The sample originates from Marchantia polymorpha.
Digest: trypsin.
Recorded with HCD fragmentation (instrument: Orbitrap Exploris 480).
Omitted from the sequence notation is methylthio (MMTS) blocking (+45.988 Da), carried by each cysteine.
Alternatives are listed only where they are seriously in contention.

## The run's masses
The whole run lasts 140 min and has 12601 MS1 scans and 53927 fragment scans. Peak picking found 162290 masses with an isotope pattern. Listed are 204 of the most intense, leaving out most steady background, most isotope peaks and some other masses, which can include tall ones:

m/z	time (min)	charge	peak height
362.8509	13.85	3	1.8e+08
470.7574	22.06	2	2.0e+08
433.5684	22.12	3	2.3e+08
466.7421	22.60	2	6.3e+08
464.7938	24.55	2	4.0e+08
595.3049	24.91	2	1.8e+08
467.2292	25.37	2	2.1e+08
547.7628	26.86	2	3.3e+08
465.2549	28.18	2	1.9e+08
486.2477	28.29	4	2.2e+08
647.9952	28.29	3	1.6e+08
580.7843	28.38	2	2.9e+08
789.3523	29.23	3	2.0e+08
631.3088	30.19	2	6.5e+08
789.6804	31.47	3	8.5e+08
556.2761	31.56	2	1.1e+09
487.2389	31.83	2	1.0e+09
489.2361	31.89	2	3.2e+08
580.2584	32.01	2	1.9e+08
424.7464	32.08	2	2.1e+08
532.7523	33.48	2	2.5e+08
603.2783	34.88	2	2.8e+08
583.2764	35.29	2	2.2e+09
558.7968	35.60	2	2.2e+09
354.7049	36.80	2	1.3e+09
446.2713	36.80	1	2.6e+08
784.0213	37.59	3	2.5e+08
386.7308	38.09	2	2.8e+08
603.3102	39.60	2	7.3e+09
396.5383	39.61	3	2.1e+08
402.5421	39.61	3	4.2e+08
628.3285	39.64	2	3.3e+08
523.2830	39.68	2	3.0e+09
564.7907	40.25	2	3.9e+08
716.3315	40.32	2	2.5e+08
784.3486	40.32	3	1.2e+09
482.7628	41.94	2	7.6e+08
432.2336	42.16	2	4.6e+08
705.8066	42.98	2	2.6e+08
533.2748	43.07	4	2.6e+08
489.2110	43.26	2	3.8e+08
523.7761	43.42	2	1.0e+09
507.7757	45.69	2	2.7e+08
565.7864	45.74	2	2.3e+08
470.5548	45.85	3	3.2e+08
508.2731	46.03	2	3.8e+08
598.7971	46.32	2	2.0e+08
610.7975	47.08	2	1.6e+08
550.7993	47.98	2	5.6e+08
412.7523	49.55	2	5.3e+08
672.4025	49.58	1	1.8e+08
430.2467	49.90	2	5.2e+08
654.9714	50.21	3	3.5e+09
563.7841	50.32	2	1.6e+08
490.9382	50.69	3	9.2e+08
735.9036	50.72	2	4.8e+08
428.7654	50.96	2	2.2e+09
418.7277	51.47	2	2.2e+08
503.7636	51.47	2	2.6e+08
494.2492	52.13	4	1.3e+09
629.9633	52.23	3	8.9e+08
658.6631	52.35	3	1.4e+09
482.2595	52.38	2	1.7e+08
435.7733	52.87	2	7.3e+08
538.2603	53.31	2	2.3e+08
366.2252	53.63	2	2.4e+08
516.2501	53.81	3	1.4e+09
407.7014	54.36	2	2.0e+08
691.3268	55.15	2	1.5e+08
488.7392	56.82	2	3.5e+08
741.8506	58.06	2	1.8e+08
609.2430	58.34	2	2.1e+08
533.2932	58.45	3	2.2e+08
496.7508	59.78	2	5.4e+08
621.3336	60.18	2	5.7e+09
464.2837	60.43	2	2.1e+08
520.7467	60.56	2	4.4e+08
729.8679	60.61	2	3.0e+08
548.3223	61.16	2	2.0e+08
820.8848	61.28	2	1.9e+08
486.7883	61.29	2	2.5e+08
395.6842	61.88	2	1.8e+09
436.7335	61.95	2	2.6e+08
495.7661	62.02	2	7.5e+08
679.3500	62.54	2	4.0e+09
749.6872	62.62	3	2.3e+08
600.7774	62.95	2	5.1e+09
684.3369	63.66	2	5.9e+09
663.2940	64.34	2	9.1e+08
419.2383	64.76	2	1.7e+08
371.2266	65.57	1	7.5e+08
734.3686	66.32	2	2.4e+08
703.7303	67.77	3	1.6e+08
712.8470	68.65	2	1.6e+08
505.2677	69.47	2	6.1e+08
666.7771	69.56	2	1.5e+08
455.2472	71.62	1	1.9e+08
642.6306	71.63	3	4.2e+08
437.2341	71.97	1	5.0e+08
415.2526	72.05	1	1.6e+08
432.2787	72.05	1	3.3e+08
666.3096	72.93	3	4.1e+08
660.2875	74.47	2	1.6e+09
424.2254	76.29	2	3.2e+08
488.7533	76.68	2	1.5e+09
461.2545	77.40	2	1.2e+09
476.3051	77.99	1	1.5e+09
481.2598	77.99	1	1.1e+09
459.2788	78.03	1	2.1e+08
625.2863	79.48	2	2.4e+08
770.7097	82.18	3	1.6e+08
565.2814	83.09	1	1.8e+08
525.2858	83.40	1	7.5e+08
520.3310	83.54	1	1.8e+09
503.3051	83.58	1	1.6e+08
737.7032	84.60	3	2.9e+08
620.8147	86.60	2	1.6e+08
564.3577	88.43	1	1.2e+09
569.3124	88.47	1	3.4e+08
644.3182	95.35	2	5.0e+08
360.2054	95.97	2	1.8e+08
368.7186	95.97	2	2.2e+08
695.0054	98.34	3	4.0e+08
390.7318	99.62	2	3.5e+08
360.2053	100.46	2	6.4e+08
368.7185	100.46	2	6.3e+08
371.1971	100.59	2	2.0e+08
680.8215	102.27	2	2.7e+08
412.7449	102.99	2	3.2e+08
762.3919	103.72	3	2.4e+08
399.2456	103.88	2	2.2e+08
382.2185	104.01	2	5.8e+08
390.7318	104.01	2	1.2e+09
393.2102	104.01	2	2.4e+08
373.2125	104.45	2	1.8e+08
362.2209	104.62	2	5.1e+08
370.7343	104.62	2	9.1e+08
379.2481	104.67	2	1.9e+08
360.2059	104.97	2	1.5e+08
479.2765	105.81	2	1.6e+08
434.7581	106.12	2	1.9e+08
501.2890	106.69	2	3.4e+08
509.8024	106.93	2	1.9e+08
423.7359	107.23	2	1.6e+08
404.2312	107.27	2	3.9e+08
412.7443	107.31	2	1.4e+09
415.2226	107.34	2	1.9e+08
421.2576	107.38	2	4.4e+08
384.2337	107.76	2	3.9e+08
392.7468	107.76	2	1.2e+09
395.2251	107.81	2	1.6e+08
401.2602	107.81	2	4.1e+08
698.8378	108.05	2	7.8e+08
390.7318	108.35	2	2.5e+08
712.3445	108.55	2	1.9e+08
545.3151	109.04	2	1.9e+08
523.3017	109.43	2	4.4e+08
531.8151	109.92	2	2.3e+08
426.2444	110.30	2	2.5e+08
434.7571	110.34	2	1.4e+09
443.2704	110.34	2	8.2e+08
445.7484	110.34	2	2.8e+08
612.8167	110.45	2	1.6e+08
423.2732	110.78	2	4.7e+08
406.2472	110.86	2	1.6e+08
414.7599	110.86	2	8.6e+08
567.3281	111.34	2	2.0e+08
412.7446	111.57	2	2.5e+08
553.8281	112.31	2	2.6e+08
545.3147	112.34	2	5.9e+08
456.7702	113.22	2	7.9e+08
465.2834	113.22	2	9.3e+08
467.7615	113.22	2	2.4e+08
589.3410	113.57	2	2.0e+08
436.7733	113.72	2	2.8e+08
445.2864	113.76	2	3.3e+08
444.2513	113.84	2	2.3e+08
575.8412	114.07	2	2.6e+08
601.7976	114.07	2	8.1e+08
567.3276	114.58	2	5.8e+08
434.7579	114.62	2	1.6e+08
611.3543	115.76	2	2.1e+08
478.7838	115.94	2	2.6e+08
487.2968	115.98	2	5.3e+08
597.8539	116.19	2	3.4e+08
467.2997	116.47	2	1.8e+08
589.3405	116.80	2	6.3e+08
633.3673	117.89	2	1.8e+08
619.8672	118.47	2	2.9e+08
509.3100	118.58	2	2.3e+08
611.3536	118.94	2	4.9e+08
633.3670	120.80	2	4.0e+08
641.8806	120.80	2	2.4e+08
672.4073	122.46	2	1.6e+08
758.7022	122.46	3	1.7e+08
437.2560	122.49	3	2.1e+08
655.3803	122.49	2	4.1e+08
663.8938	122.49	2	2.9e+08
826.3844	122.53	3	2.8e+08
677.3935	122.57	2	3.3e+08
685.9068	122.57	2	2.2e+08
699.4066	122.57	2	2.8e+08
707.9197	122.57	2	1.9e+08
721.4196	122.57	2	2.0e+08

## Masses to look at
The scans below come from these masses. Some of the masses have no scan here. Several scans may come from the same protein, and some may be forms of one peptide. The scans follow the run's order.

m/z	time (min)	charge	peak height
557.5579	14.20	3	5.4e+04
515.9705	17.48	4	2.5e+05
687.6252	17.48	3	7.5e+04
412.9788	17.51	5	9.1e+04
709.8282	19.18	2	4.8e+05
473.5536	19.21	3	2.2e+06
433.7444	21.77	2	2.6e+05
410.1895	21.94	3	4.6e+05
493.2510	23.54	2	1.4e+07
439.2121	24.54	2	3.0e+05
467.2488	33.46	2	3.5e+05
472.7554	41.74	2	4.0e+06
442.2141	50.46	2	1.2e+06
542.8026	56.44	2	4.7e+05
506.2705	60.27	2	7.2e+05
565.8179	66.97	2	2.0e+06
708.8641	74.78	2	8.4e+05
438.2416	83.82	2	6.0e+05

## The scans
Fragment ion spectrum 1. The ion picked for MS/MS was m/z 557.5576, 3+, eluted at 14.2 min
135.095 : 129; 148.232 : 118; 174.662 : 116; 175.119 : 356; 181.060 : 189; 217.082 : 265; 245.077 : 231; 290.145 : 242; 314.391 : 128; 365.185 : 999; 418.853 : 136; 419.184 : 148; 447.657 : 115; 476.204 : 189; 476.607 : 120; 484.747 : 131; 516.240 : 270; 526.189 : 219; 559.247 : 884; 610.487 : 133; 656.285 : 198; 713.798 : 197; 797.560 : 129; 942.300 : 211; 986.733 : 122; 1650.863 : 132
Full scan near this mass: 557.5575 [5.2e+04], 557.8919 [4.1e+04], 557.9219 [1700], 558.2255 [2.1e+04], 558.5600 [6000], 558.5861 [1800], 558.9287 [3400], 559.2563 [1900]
Peak identities:
175.119 → y1
290.145 → y2
419.184 → y3
516.240 → y4
365.185 → y6++
559.247 → y10++
656.285 → y12++
713.798 → y13++
476.204 → y13+++
245.077 → b2
942.300 → b9
217.082 → a2
Candidates:
  DEDGHGSEDGRPEDR, 0.99

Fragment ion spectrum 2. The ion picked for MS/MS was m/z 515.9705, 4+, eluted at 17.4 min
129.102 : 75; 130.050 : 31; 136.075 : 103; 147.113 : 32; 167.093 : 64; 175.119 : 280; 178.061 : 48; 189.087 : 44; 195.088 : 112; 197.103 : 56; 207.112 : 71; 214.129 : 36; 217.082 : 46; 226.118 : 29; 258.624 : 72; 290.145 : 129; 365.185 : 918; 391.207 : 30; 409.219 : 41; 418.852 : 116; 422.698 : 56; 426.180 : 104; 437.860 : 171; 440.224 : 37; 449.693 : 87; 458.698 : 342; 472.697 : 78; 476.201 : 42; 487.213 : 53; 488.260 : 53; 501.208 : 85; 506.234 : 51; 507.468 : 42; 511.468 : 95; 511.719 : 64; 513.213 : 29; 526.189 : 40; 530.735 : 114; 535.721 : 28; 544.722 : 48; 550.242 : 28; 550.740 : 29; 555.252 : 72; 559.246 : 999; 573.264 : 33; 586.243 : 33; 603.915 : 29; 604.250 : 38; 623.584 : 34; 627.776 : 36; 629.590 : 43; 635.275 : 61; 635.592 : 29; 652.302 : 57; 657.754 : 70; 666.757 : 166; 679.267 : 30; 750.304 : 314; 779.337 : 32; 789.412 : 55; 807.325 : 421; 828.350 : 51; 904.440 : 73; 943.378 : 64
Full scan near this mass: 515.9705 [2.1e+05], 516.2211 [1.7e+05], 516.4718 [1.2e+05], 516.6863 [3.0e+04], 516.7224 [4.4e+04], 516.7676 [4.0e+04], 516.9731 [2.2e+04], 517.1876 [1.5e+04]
Against scan 1, this peptide measures about 390.20 Da heavier. The peaks in common include that scan's y1, y2, y6++, y10++ and y13+++. Shifted by that mass: scan 1's b2 to 635.275 (b5 here).
Peak identities:
175.119 → y1
290.145 → y2
258.624 → y4++
365.185 → y6++
422.698 → y7++
530.735 → y9++
559.246 → y10++
627.776 → y11++
418.852 → y11+++
437.860 → y12+++
476.201 → y13+++
391.207 → b3
506.234 → b4
635.275 → b5
750.304 → b6
807.325 → b7
472.697 → b8++
501.208 → b9++
544.722 → b10++
666.757 → b12++
629.590 → b17+++
550.242 → y10-H2O++
535.721 → b10-H2O++
657.754 → b12-H2O++
207.112 → a2
511.468 → precursor-H2O++++
511.719 → precursor-NH3++++
167.093 → int(GH-CO)
189.087 → int(SE-CO)
195.088 → int(GH)
214.129 → int(GR)
217.082 → int(SE)
440.224 → int(GRPE)
136.075 → immonium Y
550.740 → y10-H2O++ isotope
Candidates:
  AYRDEDGHGSEDGRPEDR, 0.99

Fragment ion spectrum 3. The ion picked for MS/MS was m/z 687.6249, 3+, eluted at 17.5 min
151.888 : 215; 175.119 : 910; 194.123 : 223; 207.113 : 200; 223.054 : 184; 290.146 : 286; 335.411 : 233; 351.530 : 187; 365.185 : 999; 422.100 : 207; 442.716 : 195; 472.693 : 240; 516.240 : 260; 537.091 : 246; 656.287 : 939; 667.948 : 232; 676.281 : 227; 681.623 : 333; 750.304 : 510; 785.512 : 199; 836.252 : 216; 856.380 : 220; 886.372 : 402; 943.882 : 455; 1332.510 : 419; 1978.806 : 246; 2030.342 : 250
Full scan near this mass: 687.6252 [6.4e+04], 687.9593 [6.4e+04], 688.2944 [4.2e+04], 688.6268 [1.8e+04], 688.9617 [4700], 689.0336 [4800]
The same neutral mass as scan 2, at another charge and at about the same time. The peaks in common include that scan's b6, b8++, y1, y2 and y6++.
Peak identities:
175.119 → y1
290.146 → y2
516.240 → y4
365.185 → y6++
656.287 → y12++
750.304 → b6
472.693 → b8++
1332.510 → b12
886.372 → b16++
943.882 → b17++
207.113 → a2
681.623 → precursor-H2O+++
Candidates:
  AYRDEDGHGSEDGRPEDR, 0.90

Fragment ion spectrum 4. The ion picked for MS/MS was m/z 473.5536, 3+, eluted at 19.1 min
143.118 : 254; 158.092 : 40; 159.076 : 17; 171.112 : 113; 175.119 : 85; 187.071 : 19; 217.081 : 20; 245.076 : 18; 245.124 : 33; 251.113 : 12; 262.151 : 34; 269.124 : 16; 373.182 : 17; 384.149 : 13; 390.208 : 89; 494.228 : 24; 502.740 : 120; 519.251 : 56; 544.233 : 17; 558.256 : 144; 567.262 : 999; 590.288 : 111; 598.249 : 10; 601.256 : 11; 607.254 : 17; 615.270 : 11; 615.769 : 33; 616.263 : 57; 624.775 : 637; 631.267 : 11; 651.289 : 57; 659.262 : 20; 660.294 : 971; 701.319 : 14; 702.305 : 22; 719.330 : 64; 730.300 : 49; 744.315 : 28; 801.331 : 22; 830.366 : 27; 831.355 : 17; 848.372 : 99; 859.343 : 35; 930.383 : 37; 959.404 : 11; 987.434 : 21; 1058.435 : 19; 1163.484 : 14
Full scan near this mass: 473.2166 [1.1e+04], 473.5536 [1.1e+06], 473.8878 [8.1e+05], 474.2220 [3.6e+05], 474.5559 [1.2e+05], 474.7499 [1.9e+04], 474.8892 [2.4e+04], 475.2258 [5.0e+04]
Peak identities:
175.119 → y1
262.151 → y2
390.208 → y3
519.251 → y4
590.288 → y5
719.330 → y6
848.372 → y7
502.740 → y8++
567.262 → y9++
624.775 → y10++
660.294 → y11++
171.112 → b2
158.092 → y1-NH3
245.124 → y2-NH3
373.182 → y3-NH3
701.319 → y6-H2O
702.305 → y6-NH3
830.366 → y7-H2O
494.228 → y8-NH3++
558.256 → y9-H2O++
615.769 → y10-H2O++
616.263 → y10-NH3++
651.289 → y11-H2O++
143.118 → a2
159.076 → int(AD-CO)
187.071 → int(AD)
217.081 → int(DE-CO)
245.076 → int(DE)
544.233 → int(EREE)
Candidates:
  VADEREEAEQSR, 0.99

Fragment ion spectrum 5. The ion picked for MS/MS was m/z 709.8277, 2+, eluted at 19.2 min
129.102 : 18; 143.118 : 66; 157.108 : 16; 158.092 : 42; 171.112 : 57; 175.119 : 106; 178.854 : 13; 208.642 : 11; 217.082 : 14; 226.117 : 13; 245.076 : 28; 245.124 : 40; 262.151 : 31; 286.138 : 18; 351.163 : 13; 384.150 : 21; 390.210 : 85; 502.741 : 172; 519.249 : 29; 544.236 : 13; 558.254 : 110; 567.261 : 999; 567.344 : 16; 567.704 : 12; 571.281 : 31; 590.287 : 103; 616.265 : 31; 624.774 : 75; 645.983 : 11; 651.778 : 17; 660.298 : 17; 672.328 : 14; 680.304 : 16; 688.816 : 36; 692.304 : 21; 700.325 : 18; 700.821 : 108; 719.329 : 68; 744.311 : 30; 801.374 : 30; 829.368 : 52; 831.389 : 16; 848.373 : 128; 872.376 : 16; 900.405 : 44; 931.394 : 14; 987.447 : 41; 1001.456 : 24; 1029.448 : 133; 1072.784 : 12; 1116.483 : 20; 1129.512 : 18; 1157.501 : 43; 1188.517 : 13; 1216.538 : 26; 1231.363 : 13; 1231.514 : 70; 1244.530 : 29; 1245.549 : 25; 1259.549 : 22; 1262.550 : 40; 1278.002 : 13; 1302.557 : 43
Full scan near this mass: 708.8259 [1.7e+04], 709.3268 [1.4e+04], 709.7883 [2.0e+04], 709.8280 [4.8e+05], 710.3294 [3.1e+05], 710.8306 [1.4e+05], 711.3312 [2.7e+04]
The same neutral mass as scan 4, in a different charge state and at about the same time. Recurring here: that scan's y4, y5, y6, y7, y8++, y9++, y10++ and y11++.
Peak identities:
175.119 → y1
262.151 → y2
390.210 → y3
519.249 → y4
590.287 → y5
719.329 → y6
848.373 → y7
502.741 → y8++
567.261 → y9++
624.774 → y10++
660.298 → y11++
171.112 → b2
286.138 → b3
571.281 → b5
700.325 → b6
829.368 → b7
900.405 → b8
1029.448 → b9
1157.501 → b10
1244.530 → b11
157.108 → y1-H2O
158.092 → y1-NH3
245.124 → y2-NH3
351.163 → y6-H2O++
987.447 → y8-NH3
1116.483 → y9-NH3
558.254 → y9-H2O++
1231.514 → y10-NH3
616.265 → y10-NH3++
1302.557 → y11-NH3
651.778 → y11-NH3++
143.118 → a2
672.328 → a6
801.374 → a7
1001.456 → a9
1129.512 → a10
1216.538 → a11
700.821 → precursor-H2O++
217.082 → int(DE-CO)
245.076 → int(DE)
544.236 → int(EREE)
Candidates:
  VADEREEAEQSR, 0.99

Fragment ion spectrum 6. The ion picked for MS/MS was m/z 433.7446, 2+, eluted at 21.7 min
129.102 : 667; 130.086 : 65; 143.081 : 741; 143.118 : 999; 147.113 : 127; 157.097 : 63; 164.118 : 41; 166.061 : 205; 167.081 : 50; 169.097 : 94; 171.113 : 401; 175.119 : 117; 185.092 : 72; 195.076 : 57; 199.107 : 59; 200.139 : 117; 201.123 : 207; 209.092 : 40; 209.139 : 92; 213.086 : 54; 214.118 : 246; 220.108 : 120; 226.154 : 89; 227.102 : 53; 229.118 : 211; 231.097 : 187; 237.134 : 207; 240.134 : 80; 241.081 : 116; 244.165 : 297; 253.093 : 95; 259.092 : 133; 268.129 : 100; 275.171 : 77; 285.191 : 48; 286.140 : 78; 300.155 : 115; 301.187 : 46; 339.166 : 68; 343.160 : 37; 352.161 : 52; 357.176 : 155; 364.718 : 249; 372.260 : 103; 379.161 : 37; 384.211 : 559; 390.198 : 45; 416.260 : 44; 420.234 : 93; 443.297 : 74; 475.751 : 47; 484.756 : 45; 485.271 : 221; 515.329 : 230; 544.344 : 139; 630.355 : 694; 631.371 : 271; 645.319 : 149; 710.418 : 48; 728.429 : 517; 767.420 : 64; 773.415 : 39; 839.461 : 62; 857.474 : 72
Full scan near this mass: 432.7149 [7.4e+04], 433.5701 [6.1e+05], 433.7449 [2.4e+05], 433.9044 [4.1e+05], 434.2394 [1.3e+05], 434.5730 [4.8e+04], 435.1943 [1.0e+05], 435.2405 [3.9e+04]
Peak identities:
175.119 → y1
416.260 → y3
515.329 → y4
630.355 → y5
767.420 → y6
384.211 → y6++
237.134 → b2
352.161 → b3
209.139 → a2
Candidates:
  VHDVQIR, 0.98

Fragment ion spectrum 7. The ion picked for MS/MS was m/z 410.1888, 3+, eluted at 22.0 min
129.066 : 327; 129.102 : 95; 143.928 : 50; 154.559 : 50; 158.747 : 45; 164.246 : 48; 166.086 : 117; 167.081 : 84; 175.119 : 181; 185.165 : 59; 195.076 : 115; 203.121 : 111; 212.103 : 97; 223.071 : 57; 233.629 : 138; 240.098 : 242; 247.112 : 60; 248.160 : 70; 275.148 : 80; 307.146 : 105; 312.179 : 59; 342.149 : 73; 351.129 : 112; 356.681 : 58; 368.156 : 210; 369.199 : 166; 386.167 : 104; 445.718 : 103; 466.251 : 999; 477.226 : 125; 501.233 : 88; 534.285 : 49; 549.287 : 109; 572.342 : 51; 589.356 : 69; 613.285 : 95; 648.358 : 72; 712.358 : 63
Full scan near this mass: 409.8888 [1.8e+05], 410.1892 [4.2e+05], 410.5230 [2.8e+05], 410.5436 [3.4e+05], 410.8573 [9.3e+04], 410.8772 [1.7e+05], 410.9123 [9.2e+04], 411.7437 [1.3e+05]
Peak identities:
175.119 → y1
312.179 → y2
369.199 → y3
466.251 → y4
233.629 → y4++
613.285 → y5
307.146 → y5++
712.358 → y6
356.681 → y6++
386.167 → b3
549.287 → y5-CH4SO
275.148 → y5-CH4SO++
648.358 → y6-CH4SO
240.098 → b2-H2O
368.156 → b3-H2O
247.112 → int(VM(+15.99))
Candidates:
  EQQMVM(+15.99)PGHR, 0.99

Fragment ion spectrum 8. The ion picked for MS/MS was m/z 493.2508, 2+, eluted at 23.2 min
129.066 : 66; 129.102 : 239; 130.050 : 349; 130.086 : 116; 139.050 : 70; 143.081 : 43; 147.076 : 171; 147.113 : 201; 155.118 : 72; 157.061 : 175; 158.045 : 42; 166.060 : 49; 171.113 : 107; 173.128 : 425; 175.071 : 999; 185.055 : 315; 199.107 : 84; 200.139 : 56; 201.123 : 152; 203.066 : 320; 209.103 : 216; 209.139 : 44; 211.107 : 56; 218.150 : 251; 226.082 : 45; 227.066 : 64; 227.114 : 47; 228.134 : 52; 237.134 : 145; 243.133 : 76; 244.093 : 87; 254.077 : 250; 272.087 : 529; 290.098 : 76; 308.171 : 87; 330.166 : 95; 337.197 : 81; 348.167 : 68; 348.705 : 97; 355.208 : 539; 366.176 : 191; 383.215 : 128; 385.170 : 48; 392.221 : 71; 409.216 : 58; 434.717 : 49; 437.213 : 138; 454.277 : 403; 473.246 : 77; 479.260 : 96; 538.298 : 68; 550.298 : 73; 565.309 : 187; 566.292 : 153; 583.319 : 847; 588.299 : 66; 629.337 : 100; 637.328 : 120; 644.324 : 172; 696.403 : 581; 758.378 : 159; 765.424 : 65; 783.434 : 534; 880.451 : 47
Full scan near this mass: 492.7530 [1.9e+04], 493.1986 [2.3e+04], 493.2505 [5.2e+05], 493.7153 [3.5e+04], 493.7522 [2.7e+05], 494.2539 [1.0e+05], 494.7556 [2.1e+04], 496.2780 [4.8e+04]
Peak identities:
147.113 → y1
218.150 → y2
355.208 → y3
454.277 → y4
583.319 → y5
696.403 → y6
348.705 → y6++
783.434 → y7
392.221 → y7++
203.066 → b2
290.098 → b3
129.102 → y1-H2O
130.086 → y1-NH3
200.139 → y2-H2O
201.123 → y2-NH3
337.197 → y3-H2O
565.309 → y5-H2O
566.292 → y5-NH3
765.424 → y7-H2O
383.215 → y7-H2O++
185.055 → b2-H2O
272.087 → b3-H2O
385.170 → b4-H2O
175.071 → a2
209.103 → int(HA)
209.139 → int(VH-CO)
237.134 → int(VH)
243.133 → int(LE)
308.171 → int(VHA)
330.166 → int(SLE)
348.167 → int(EVH-H2O)
366.176 → int(EVH)
437.213 → int(EVHA)
479.260 → int(LEVH)
Candidates:
  DSSLEVHAK, 0.99

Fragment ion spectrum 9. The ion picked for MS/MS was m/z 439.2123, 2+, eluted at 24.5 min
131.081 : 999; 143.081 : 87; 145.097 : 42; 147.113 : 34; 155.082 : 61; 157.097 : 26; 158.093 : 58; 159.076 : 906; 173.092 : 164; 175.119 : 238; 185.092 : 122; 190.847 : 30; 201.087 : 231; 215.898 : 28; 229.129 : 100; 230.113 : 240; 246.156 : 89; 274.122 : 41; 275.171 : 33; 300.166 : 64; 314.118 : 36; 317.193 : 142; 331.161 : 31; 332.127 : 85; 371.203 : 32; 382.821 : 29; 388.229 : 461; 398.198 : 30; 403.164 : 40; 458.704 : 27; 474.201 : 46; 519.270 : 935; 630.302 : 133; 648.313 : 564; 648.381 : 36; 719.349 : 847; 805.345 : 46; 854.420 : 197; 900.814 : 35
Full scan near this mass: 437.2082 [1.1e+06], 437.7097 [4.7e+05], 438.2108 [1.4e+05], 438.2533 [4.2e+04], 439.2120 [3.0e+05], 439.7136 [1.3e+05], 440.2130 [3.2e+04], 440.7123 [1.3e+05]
Peak identities:
175.119 → y1
246.156 → y2
317.193 → y3
388.229 → y4
519.270 → y5
648.313 → y6
719.349 → y7
159.076 → b2
230.113 → b3
158.093 → y1-NH3
229.129 → y2-NH3
300.166 → y3-NH3
371.203 → y4-NH3
630.302 → y6-H2O
131.081 → a2
143.081 → int(AA)
173.092 → int(AE-CO)
201.087 → int(AE)
274.122 → int(MAA)
314.118 → int(AEM-H2O)
332.127 → int(AEM)
403.164 → int(AAEM)
Candidates:
  SAAEMAAAR, 0.99

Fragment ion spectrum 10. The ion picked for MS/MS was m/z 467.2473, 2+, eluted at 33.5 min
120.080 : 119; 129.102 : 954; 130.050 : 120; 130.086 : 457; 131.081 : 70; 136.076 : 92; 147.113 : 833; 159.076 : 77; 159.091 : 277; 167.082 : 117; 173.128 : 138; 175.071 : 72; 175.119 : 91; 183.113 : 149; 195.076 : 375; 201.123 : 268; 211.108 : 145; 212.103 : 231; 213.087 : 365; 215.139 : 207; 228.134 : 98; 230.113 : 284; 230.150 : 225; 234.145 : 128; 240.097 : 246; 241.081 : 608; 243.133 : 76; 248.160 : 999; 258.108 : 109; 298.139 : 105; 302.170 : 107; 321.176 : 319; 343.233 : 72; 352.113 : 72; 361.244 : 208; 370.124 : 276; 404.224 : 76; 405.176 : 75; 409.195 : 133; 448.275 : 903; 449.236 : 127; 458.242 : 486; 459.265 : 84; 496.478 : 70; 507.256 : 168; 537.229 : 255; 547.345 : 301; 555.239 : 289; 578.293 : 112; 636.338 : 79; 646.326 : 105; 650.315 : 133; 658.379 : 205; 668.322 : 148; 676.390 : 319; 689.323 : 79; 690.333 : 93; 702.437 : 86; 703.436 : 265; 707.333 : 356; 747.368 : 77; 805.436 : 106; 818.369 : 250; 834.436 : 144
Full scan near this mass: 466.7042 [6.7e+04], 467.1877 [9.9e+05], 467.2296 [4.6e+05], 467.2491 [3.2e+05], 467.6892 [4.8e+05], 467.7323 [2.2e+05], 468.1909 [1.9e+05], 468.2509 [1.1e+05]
Peak identities:
147.113 → y1
248.160 → y2
361.244 → y3
448.275 → y4
547.345 → y5
676.390 → y6
805.436 → y7
258.108 → b2
129.102 → y1-H2O
130.086 → y1-NH3
230.150 → y2-H2O
343.233 → y3-H2O
658.379 → y6-H2O
240.097 → b2-H2O
241.081 → b2-NH3
370.124 → b3-NH3
555.239 → b5-H2O
668.322 → b6-H2O
230.113 → a2
458.242 → precursor-H2O++
173.128 → int(SL-CO)
183.113 → int(SL-H2O)
201.123 → int(SL)
215.139 → int(LT)
302.170 → int(SLT)
Candidates:
  QEEVSLTK, 0.99

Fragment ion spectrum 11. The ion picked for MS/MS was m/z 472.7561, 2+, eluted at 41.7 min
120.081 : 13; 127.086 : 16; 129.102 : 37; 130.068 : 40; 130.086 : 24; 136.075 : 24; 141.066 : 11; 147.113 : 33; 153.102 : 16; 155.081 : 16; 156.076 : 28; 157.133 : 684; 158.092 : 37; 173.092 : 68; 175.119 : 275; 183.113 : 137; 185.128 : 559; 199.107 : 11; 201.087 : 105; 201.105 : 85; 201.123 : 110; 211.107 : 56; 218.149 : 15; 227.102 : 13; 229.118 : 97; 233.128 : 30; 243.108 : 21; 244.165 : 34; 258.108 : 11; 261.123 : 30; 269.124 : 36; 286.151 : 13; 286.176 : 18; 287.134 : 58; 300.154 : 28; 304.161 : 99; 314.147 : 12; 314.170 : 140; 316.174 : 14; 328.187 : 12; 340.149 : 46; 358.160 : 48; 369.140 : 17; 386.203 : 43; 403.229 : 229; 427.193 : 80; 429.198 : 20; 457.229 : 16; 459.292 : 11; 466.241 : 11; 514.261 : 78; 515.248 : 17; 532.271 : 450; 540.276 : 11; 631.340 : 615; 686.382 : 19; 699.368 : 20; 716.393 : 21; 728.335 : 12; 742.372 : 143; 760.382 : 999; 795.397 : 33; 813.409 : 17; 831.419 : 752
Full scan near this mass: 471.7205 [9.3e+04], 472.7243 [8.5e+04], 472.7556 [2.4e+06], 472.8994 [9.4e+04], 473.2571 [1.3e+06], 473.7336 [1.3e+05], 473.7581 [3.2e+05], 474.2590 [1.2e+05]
Peak identities:
175.119 → y1
304.161 → y2
403.229 → y3
532.271 → y4
631.340 → y5
316.174 → y5++
760.382 → y6
831.419 → y7
185.128 → b2
314.170 → b3
158.092 → y1-NH3
286.151 → y2-H2O
287.134 → y2-NH3
386.203 → y3-NH3
514.261 → y4-H2O
515.248 → y4-NH3
742.372 → y6-H2O
813.409 → y7-H2O
157.133 → a2
286.176 → a3
173.092 → int(AE-CO)
201.087 → int(AE)
201.123 → int(EV-CO)
211.107 → int(EV-H2O)
229.118 → int(EV)
300.154 → int(AEV)
328.187 → int(VEV)
340.149 → int(EVE-H2O)
358.160 → int(EVE)
429.198 → int(AEVE)
457.229 → int(EVEV)
Candidates:
  LAEVEVER, 0.99

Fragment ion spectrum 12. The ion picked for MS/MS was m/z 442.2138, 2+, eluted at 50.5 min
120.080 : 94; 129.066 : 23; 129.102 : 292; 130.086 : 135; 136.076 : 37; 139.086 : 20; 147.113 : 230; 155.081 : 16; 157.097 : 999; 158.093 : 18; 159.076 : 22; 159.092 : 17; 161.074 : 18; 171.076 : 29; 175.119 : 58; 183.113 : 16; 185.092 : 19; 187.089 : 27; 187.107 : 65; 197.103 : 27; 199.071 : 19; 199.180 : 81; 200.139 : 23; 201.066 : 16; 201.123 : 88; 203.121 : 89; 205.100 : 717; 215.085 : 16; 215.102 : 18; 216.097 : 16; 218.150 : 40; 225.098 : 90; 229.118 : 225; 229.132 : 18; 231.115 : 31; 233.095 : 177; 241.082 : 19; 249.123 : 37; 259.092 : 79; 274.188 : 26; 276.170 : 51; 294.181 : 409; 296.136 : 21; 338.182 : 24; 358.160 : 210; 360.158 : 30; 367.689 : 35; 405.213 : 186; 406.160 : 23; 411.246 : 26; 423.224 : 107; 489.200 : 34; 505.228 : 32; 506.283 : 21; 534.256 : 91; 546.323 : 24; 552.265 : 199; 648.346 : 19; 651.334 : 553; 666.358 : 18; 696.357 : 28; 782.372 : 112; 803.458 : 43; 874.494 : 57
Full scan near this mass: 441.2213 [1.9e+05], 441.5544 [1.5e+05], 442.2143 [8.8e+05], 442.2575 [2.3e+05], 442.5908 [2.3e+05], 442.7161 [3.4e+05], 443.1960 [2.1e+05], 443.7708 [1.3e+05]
Peak identities:
147.113 → y1
294.181 → y2
423.224 → y3
552.265 → y4
651.334 → y5
782.372 → y6
233.095 → b2
129.102 → y1-H2O
130.086 → y1-NH3
276.170 → y2-H2O
405.213 → y3-H2O
534.256 → y4-H2O
215.085 → b2-H2O
205.100 → a2
201.123 → int(VE-CO)
203.121 → int(MV-CO)
229.118 → int(VE)
231.115 → int(MV)
241.082 → int(EE-H2O)
259.092 → int(EE)
358.160 → int(VEE)
360.158 → int(MVE)
406.160 → int(EEF)
489.200 → int(MVEE)
505.228 → int(VEEF)
120.080 → immonium F
Candidates:
  TMVEEFK, 0.99

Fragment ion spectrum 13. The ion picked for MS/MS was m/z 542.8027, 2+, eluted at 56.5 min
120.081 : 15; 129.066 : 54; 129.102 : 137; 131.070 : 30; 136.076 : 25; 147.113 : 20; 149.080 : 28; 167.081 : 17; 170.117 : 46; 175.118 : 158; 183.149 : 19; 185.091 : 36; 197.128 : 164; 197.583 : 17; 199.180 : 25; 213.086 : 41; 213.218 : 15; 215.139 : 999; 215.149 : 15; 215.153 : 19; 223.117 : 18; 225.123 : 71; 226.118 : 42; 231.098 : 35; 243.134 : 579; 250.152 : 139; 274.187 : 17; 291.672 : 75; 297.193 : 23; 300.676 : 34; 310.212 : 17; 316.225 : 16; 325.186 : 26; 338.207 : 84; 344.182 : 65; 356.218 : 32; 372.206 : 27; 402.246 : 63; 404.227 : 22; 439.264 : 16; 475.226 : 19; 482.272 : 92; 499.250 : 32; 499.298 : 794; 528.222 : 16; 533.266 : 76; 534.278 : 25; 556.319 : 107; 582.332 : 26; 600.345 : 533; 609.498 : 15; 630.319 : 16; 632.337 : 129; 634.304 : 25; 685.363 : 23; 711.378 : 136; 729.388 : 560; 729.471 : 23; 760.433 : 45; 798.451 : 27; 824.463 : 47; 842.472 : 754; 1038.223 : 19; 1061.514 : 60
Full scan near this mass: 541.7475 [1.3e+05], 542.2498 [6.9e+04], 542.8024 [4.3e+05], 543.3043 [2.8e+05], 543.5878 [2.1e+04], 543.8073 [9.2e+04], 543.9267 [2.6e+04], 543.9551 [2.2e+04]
Peak identities:
175.118 → y1
274.187 → y2
402.246 → y4
499.298 → y5
250.152 → y5++
600.345 → y6
300.676 → y6++
729.388 → y7
842.472 → y8
243.134 → b2
356.218 → b3
482.272 → y5-NH3
582.332 → y6-H2O
291.672 → y6-H2O++
711.378 → y7-H2O
824.463 → y8-H2O
225.123 → b2-H2O
338.207 → b3-H2O
215.139 → a2
129.066 → int(GA)
213.086 → int(ET-H2O)
226.118 → int(PGA)
231.098 → int(ET)
325.186 → int(PGAV)
344.182 → int(LET)
Candidates:
  EILETPGAVR, 0.99

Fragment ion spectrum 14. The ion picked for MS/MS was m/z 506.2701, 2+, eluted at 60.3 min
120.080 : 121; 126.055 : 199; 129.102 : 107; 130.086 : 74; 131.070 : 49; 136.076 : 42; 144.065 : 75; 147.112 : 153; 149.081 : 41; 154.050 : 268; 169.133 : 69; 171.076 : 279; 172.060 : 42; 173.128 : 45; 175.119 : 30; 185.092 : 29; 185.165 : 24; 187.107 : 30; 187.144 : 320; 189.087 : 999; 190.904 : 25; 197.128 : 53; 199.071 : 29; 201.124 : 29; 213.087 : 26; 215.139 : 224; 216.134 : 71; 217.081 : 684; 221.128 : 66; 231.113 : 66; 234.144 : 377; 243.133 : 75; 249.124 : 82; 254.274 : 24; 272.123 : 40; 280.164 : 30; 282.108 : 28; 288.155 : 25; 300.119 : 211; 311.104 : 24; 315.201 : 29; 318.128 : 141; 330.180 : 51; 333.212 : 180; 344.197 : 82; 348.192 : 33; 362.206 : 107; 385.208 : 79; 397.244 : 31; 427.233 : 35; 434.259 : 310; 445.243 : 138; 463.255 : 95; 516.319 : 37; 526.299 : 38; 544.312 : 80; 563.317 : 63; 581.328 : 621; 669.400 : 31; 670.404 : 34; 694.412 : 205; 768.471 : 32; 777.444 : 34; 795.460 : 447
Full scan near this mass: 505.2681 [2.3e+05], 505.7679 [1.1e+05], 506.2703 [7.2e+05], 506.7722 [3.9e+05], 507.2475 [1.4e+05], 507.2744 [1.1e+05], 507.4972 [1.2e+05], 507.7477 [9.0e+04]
Peak identities:
147.112 → y1
234.144 → y2
333.212 → y3
434.259 → y4
581.328 → y5
694.412 → y6
795.460 → y7
217.081 → b2
318.128 → b3
129.102 → y1-H2O
130.086 → y1-NH3
216.134 → y2-H2O
315.201 → y3-H2O
563.317 → y5-H2O
777.444 → y7-H2O
199.071 → b2-H2O
300.119 → b3-H2O
189.087 → a2
173.128 → int(TV-CO)
187.107 → int(VS)
187.144 → int(TI-CO)
197.128 → int(TI-H2O)
201.124 → int(TV)
215.139 → int(TI)
221.128 → int(FT-CO)
231.113 → int(FT-H2O)
249.124 → int(FT)
288.155 → int(TVS)
330.180 → int(FTV-H2O)
344.197 → int(TIF-H2O)
348.192 → int(FTV)
362.206 → int(TIF)
463.255 → int(TIFT)
120.080 → immonium F
Candidates:
  SETIFTVSK, 0.99

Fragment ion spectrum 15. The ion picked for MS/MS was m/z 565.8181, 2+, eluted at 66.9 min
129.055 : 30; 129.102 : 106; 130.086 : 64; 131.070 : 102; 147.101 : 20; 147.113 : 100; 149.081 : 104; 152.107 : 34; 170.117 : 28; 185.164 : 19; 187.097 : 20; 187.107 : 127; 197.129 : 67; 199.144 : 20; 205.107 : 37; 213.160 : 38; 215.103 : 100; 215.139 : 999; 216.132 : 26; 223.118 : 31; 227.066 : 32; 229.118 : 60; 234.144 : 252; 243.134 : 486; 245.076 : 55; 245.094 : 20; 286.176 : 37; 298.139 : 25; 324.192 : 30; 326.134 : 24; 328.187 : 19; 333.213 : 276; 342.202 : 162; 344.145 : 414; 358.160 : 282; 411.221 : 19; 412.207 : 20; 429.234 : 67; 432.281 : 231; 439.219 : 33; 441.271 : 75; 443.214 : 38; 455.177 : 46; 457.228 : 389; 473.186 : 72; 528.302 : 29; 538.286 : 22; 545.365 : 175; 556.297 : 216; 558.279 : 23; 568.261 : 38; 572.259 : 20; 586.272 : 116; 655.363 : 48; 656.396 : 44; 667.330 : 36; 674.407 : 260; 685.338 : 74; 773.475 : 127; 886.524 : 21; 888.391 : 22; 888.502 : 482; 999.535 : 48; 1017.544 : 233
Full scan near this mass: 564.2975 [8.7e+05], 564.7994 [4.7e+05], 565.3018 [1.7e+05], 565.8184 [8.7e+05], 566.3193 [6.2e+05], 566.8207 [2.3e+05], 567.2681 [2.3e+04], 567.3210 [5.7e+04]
Peak identities:
147.113 → y1
234.144 → y2
333.213 → y3
432.281 → y4
545.365 → y5
674.407 → y6
773.475 → y7
888.502 → y8
1017.544 → y9
243.134 → b2
358.160 → b3
457.228 → b4
586.272 → b5
129.102 → y1-H2O
130.086 → y1-NH3
216.132 → y2-H2O
656.396 → y6-H2O
999.535 → y9-H2O
439.219 → b4-H2O
568.261 → b5-H2O
215.139 → a2
429.234 → a4
558.279 → a5
185.164 → int(IV-CO)
187.107 → int(VS)
199.144 → int(VV)
213.160 → int(IV)
215.103 → int(DV)
227.066 → int(ED-H2O)
229.118 → int(VE)
245.076 → int(ED)
286.176 → int(VVS)
324.192 → int(VEI-H2O)
326.134 → int(EDV-H2O)
342.202 → int(VEI)
344.145 → int(EDV)
441.271 → int(VEIV)
473.186 → int(EDVE)
Candidates:
  LEDVEIVVSK, 0.99

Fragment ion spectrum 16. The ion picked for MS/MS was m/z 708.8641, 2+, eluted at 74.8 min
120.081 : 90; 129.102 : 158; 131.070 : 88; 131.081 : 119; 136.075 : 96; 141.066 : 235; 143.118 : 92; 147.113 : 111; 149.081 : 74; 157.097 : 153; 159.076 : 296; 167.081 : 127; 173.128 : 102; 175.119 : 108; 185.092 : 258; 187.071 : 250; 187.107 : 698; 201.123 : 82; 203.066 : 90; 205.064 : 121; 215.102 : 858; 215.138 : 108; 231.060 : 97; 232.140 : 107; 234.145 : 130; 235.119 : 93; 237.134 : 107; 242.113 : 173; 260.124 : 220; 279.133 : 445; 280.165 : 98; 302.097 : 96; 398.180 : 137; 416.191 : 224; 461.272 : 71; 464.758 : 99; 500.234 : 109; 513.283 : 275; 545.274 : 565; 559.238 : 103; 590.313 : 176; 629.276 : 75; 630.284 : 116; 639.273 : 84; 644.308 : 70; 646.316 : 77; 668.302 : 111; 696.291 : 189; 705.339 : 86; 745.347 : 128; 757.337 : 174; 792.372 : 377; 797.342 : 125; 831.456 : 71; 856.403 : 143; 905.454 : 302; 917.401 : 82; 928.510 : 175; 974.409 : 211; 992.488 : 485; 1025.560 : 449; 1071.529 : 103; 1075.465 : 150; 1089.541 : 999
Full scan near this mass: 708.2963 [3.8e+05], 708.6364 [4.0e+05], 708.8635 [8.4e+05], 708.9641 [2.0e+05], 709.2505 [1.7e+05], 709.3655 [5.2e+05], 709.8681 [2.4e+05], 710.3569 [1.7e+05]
Peak identities:
147.113 → y1
234.145 → y2
461.272 → y4
590.313 → y5
705.339 → y6
792.372 → y7
905.454 → y8
992.488 → y9
1089.541 → y10
545.274 → y10++
215.102 → b2
129.102 → y1-H2O
1071.529 → y10-H2O
187.107 → a2
500.234 → int(PSLSD)
629.276 → int(PSLSDE)
Candidates:
  DVIPSLSDEQVSK, 0.99

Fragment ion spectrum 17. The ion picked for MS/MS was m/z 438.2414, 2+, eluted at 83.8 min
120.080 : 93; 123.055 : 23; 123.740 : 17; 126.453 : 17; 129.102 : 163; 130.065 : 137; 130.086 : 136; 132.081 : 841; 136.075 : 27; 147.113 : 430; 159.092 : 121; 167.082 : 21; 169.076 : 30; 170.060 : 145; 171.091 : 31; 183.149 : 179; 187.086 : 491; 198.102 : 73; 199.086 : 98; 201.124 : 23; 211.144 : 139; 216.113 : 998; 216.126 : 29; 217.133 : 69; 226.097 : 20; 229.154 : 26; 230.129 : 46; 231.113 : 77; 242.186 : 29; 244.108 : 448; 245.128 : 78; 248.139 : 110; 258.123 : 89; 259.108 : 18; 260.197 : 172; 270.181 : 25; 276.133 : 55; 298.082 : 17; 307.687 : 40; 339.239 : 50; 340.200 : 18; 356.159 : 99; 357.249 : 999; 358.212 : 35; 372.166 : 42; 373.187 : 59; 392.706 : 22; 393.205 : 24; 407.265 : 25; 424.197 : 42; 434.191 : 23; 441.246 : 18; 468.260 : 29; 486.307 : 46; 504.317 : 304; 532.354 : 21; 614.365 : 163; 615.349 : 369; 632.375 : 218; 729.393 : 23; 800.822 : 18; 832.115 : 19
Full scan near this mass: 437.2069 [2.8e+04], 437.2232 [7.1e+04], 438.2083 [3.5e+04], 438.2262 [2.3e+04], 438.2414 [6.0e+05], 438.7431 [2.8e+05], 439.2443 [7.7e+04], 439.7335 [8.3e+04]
Peak identities:
147.113 → y1
260.197 → y2
357.249 → y3
504.317 → y4
632.375 → y5
244.108 → b2
372.166 → b3
129.102 → y1-H2O
130.086 → y1-NH3
242.186 → y2-H2O
339.239 → y3-H2O
486.307 → y4-H2O
615.349 → y5-NH3
226.097 → b2-H2O
216.113 → a2
183.149 → int(PL-CO)
211.144 → int(PL)
217.133 → int(FP-CO)
245.128 → int(FP)
248.139 → int(QF-CO)
276.133 → int(QF)
358.212 → int(FPL)
373.187 → int(QFP)
120.080 → immonium F
159.092 → immonium W
Candidates:
  GWQFPLK, 0.90

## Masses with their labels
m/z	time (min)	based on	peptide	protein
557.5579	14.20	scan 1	DEDGHGSEDGRPEDR	RRM domain-containing protein (A0A176VFI4)
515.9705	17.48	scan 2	AYRDEDGHGSEDGRPEDR	RRM domain-containing protein (A0A176VFI4)
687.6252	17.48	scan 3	AYRDEDGHGSEDGRPEDR	RRM domain-containing protein (A0A176VFI4)
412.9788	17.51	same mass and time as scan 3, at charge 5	AYRDEDGHGSEDGRPEDR	RRM domain-containing protein (A0A176VFI4)
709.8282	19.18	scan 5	VADEREEAEQSR	RRM domain-containing protein (A0A176VFI4)
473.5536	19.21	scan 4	VADEREEAEQSR	RRM domain-containing protein (A0A176VFI4)
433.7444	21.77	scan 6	VHDVQIR	POTRA domain-containing protein (A0A176VE19)
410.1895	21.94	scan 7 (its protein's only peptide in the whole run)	EQQMVM(+15.99)PGHR	Translocon Sec61/SecY plug domain-containing protein (A0A176VKI9) (rests on one peptide)
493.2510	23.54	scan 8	DSSLEVHAK	RRM domain-containing protein (A0A176VFI4)
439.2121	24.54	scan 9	SAAEMAAAR	RRM domain-containing protein (A0A176VFI4)
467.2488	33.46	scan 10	QEEVSLTK	C2 NT-type domain-containing protein (A0AAF6B926)
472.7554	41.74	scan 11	LAEVEVER	RRM domain-containing protein (A0A176VFI4)
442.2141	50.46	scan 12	TMVEEFK	TOG domain-containing protein (A0A176W1X6)
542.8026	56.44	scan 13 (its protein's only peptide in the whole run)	EILETPGAVR	Protein unc-45 homolog B (A0AAF6BKX3) (rests on one peptide)
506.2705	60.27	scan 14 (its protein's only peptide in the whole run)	SETIFTVSK	1-deoxy-D-xylulose-5-phosphate synthase (A0A176VFQ7) (rests on one peptide)
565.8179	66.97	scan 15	LEDVEIVVSK	RRM domain-containing protein (A0A176VFI4)
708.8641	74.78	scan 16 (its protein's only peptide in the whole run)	DVIPSLSDEQVSK	EF-hand domain-containing protein (A0A176W928) (rests on one peptide)
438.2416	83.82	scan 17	GWQFPLK	Uncharacterized protein (A0A176VVQ8)

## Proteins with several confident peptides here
- Scans 1, 2, 3, 4, 5, 8, 9, 11 and 15: 7 peptides of RRM domain-containing protein (AXG93_4129s1020, A0A176VFI4). These scans cover residues 428-436, 747-756, 861-869, 894-905, 922-939 and 988-995 of its 1150 residues.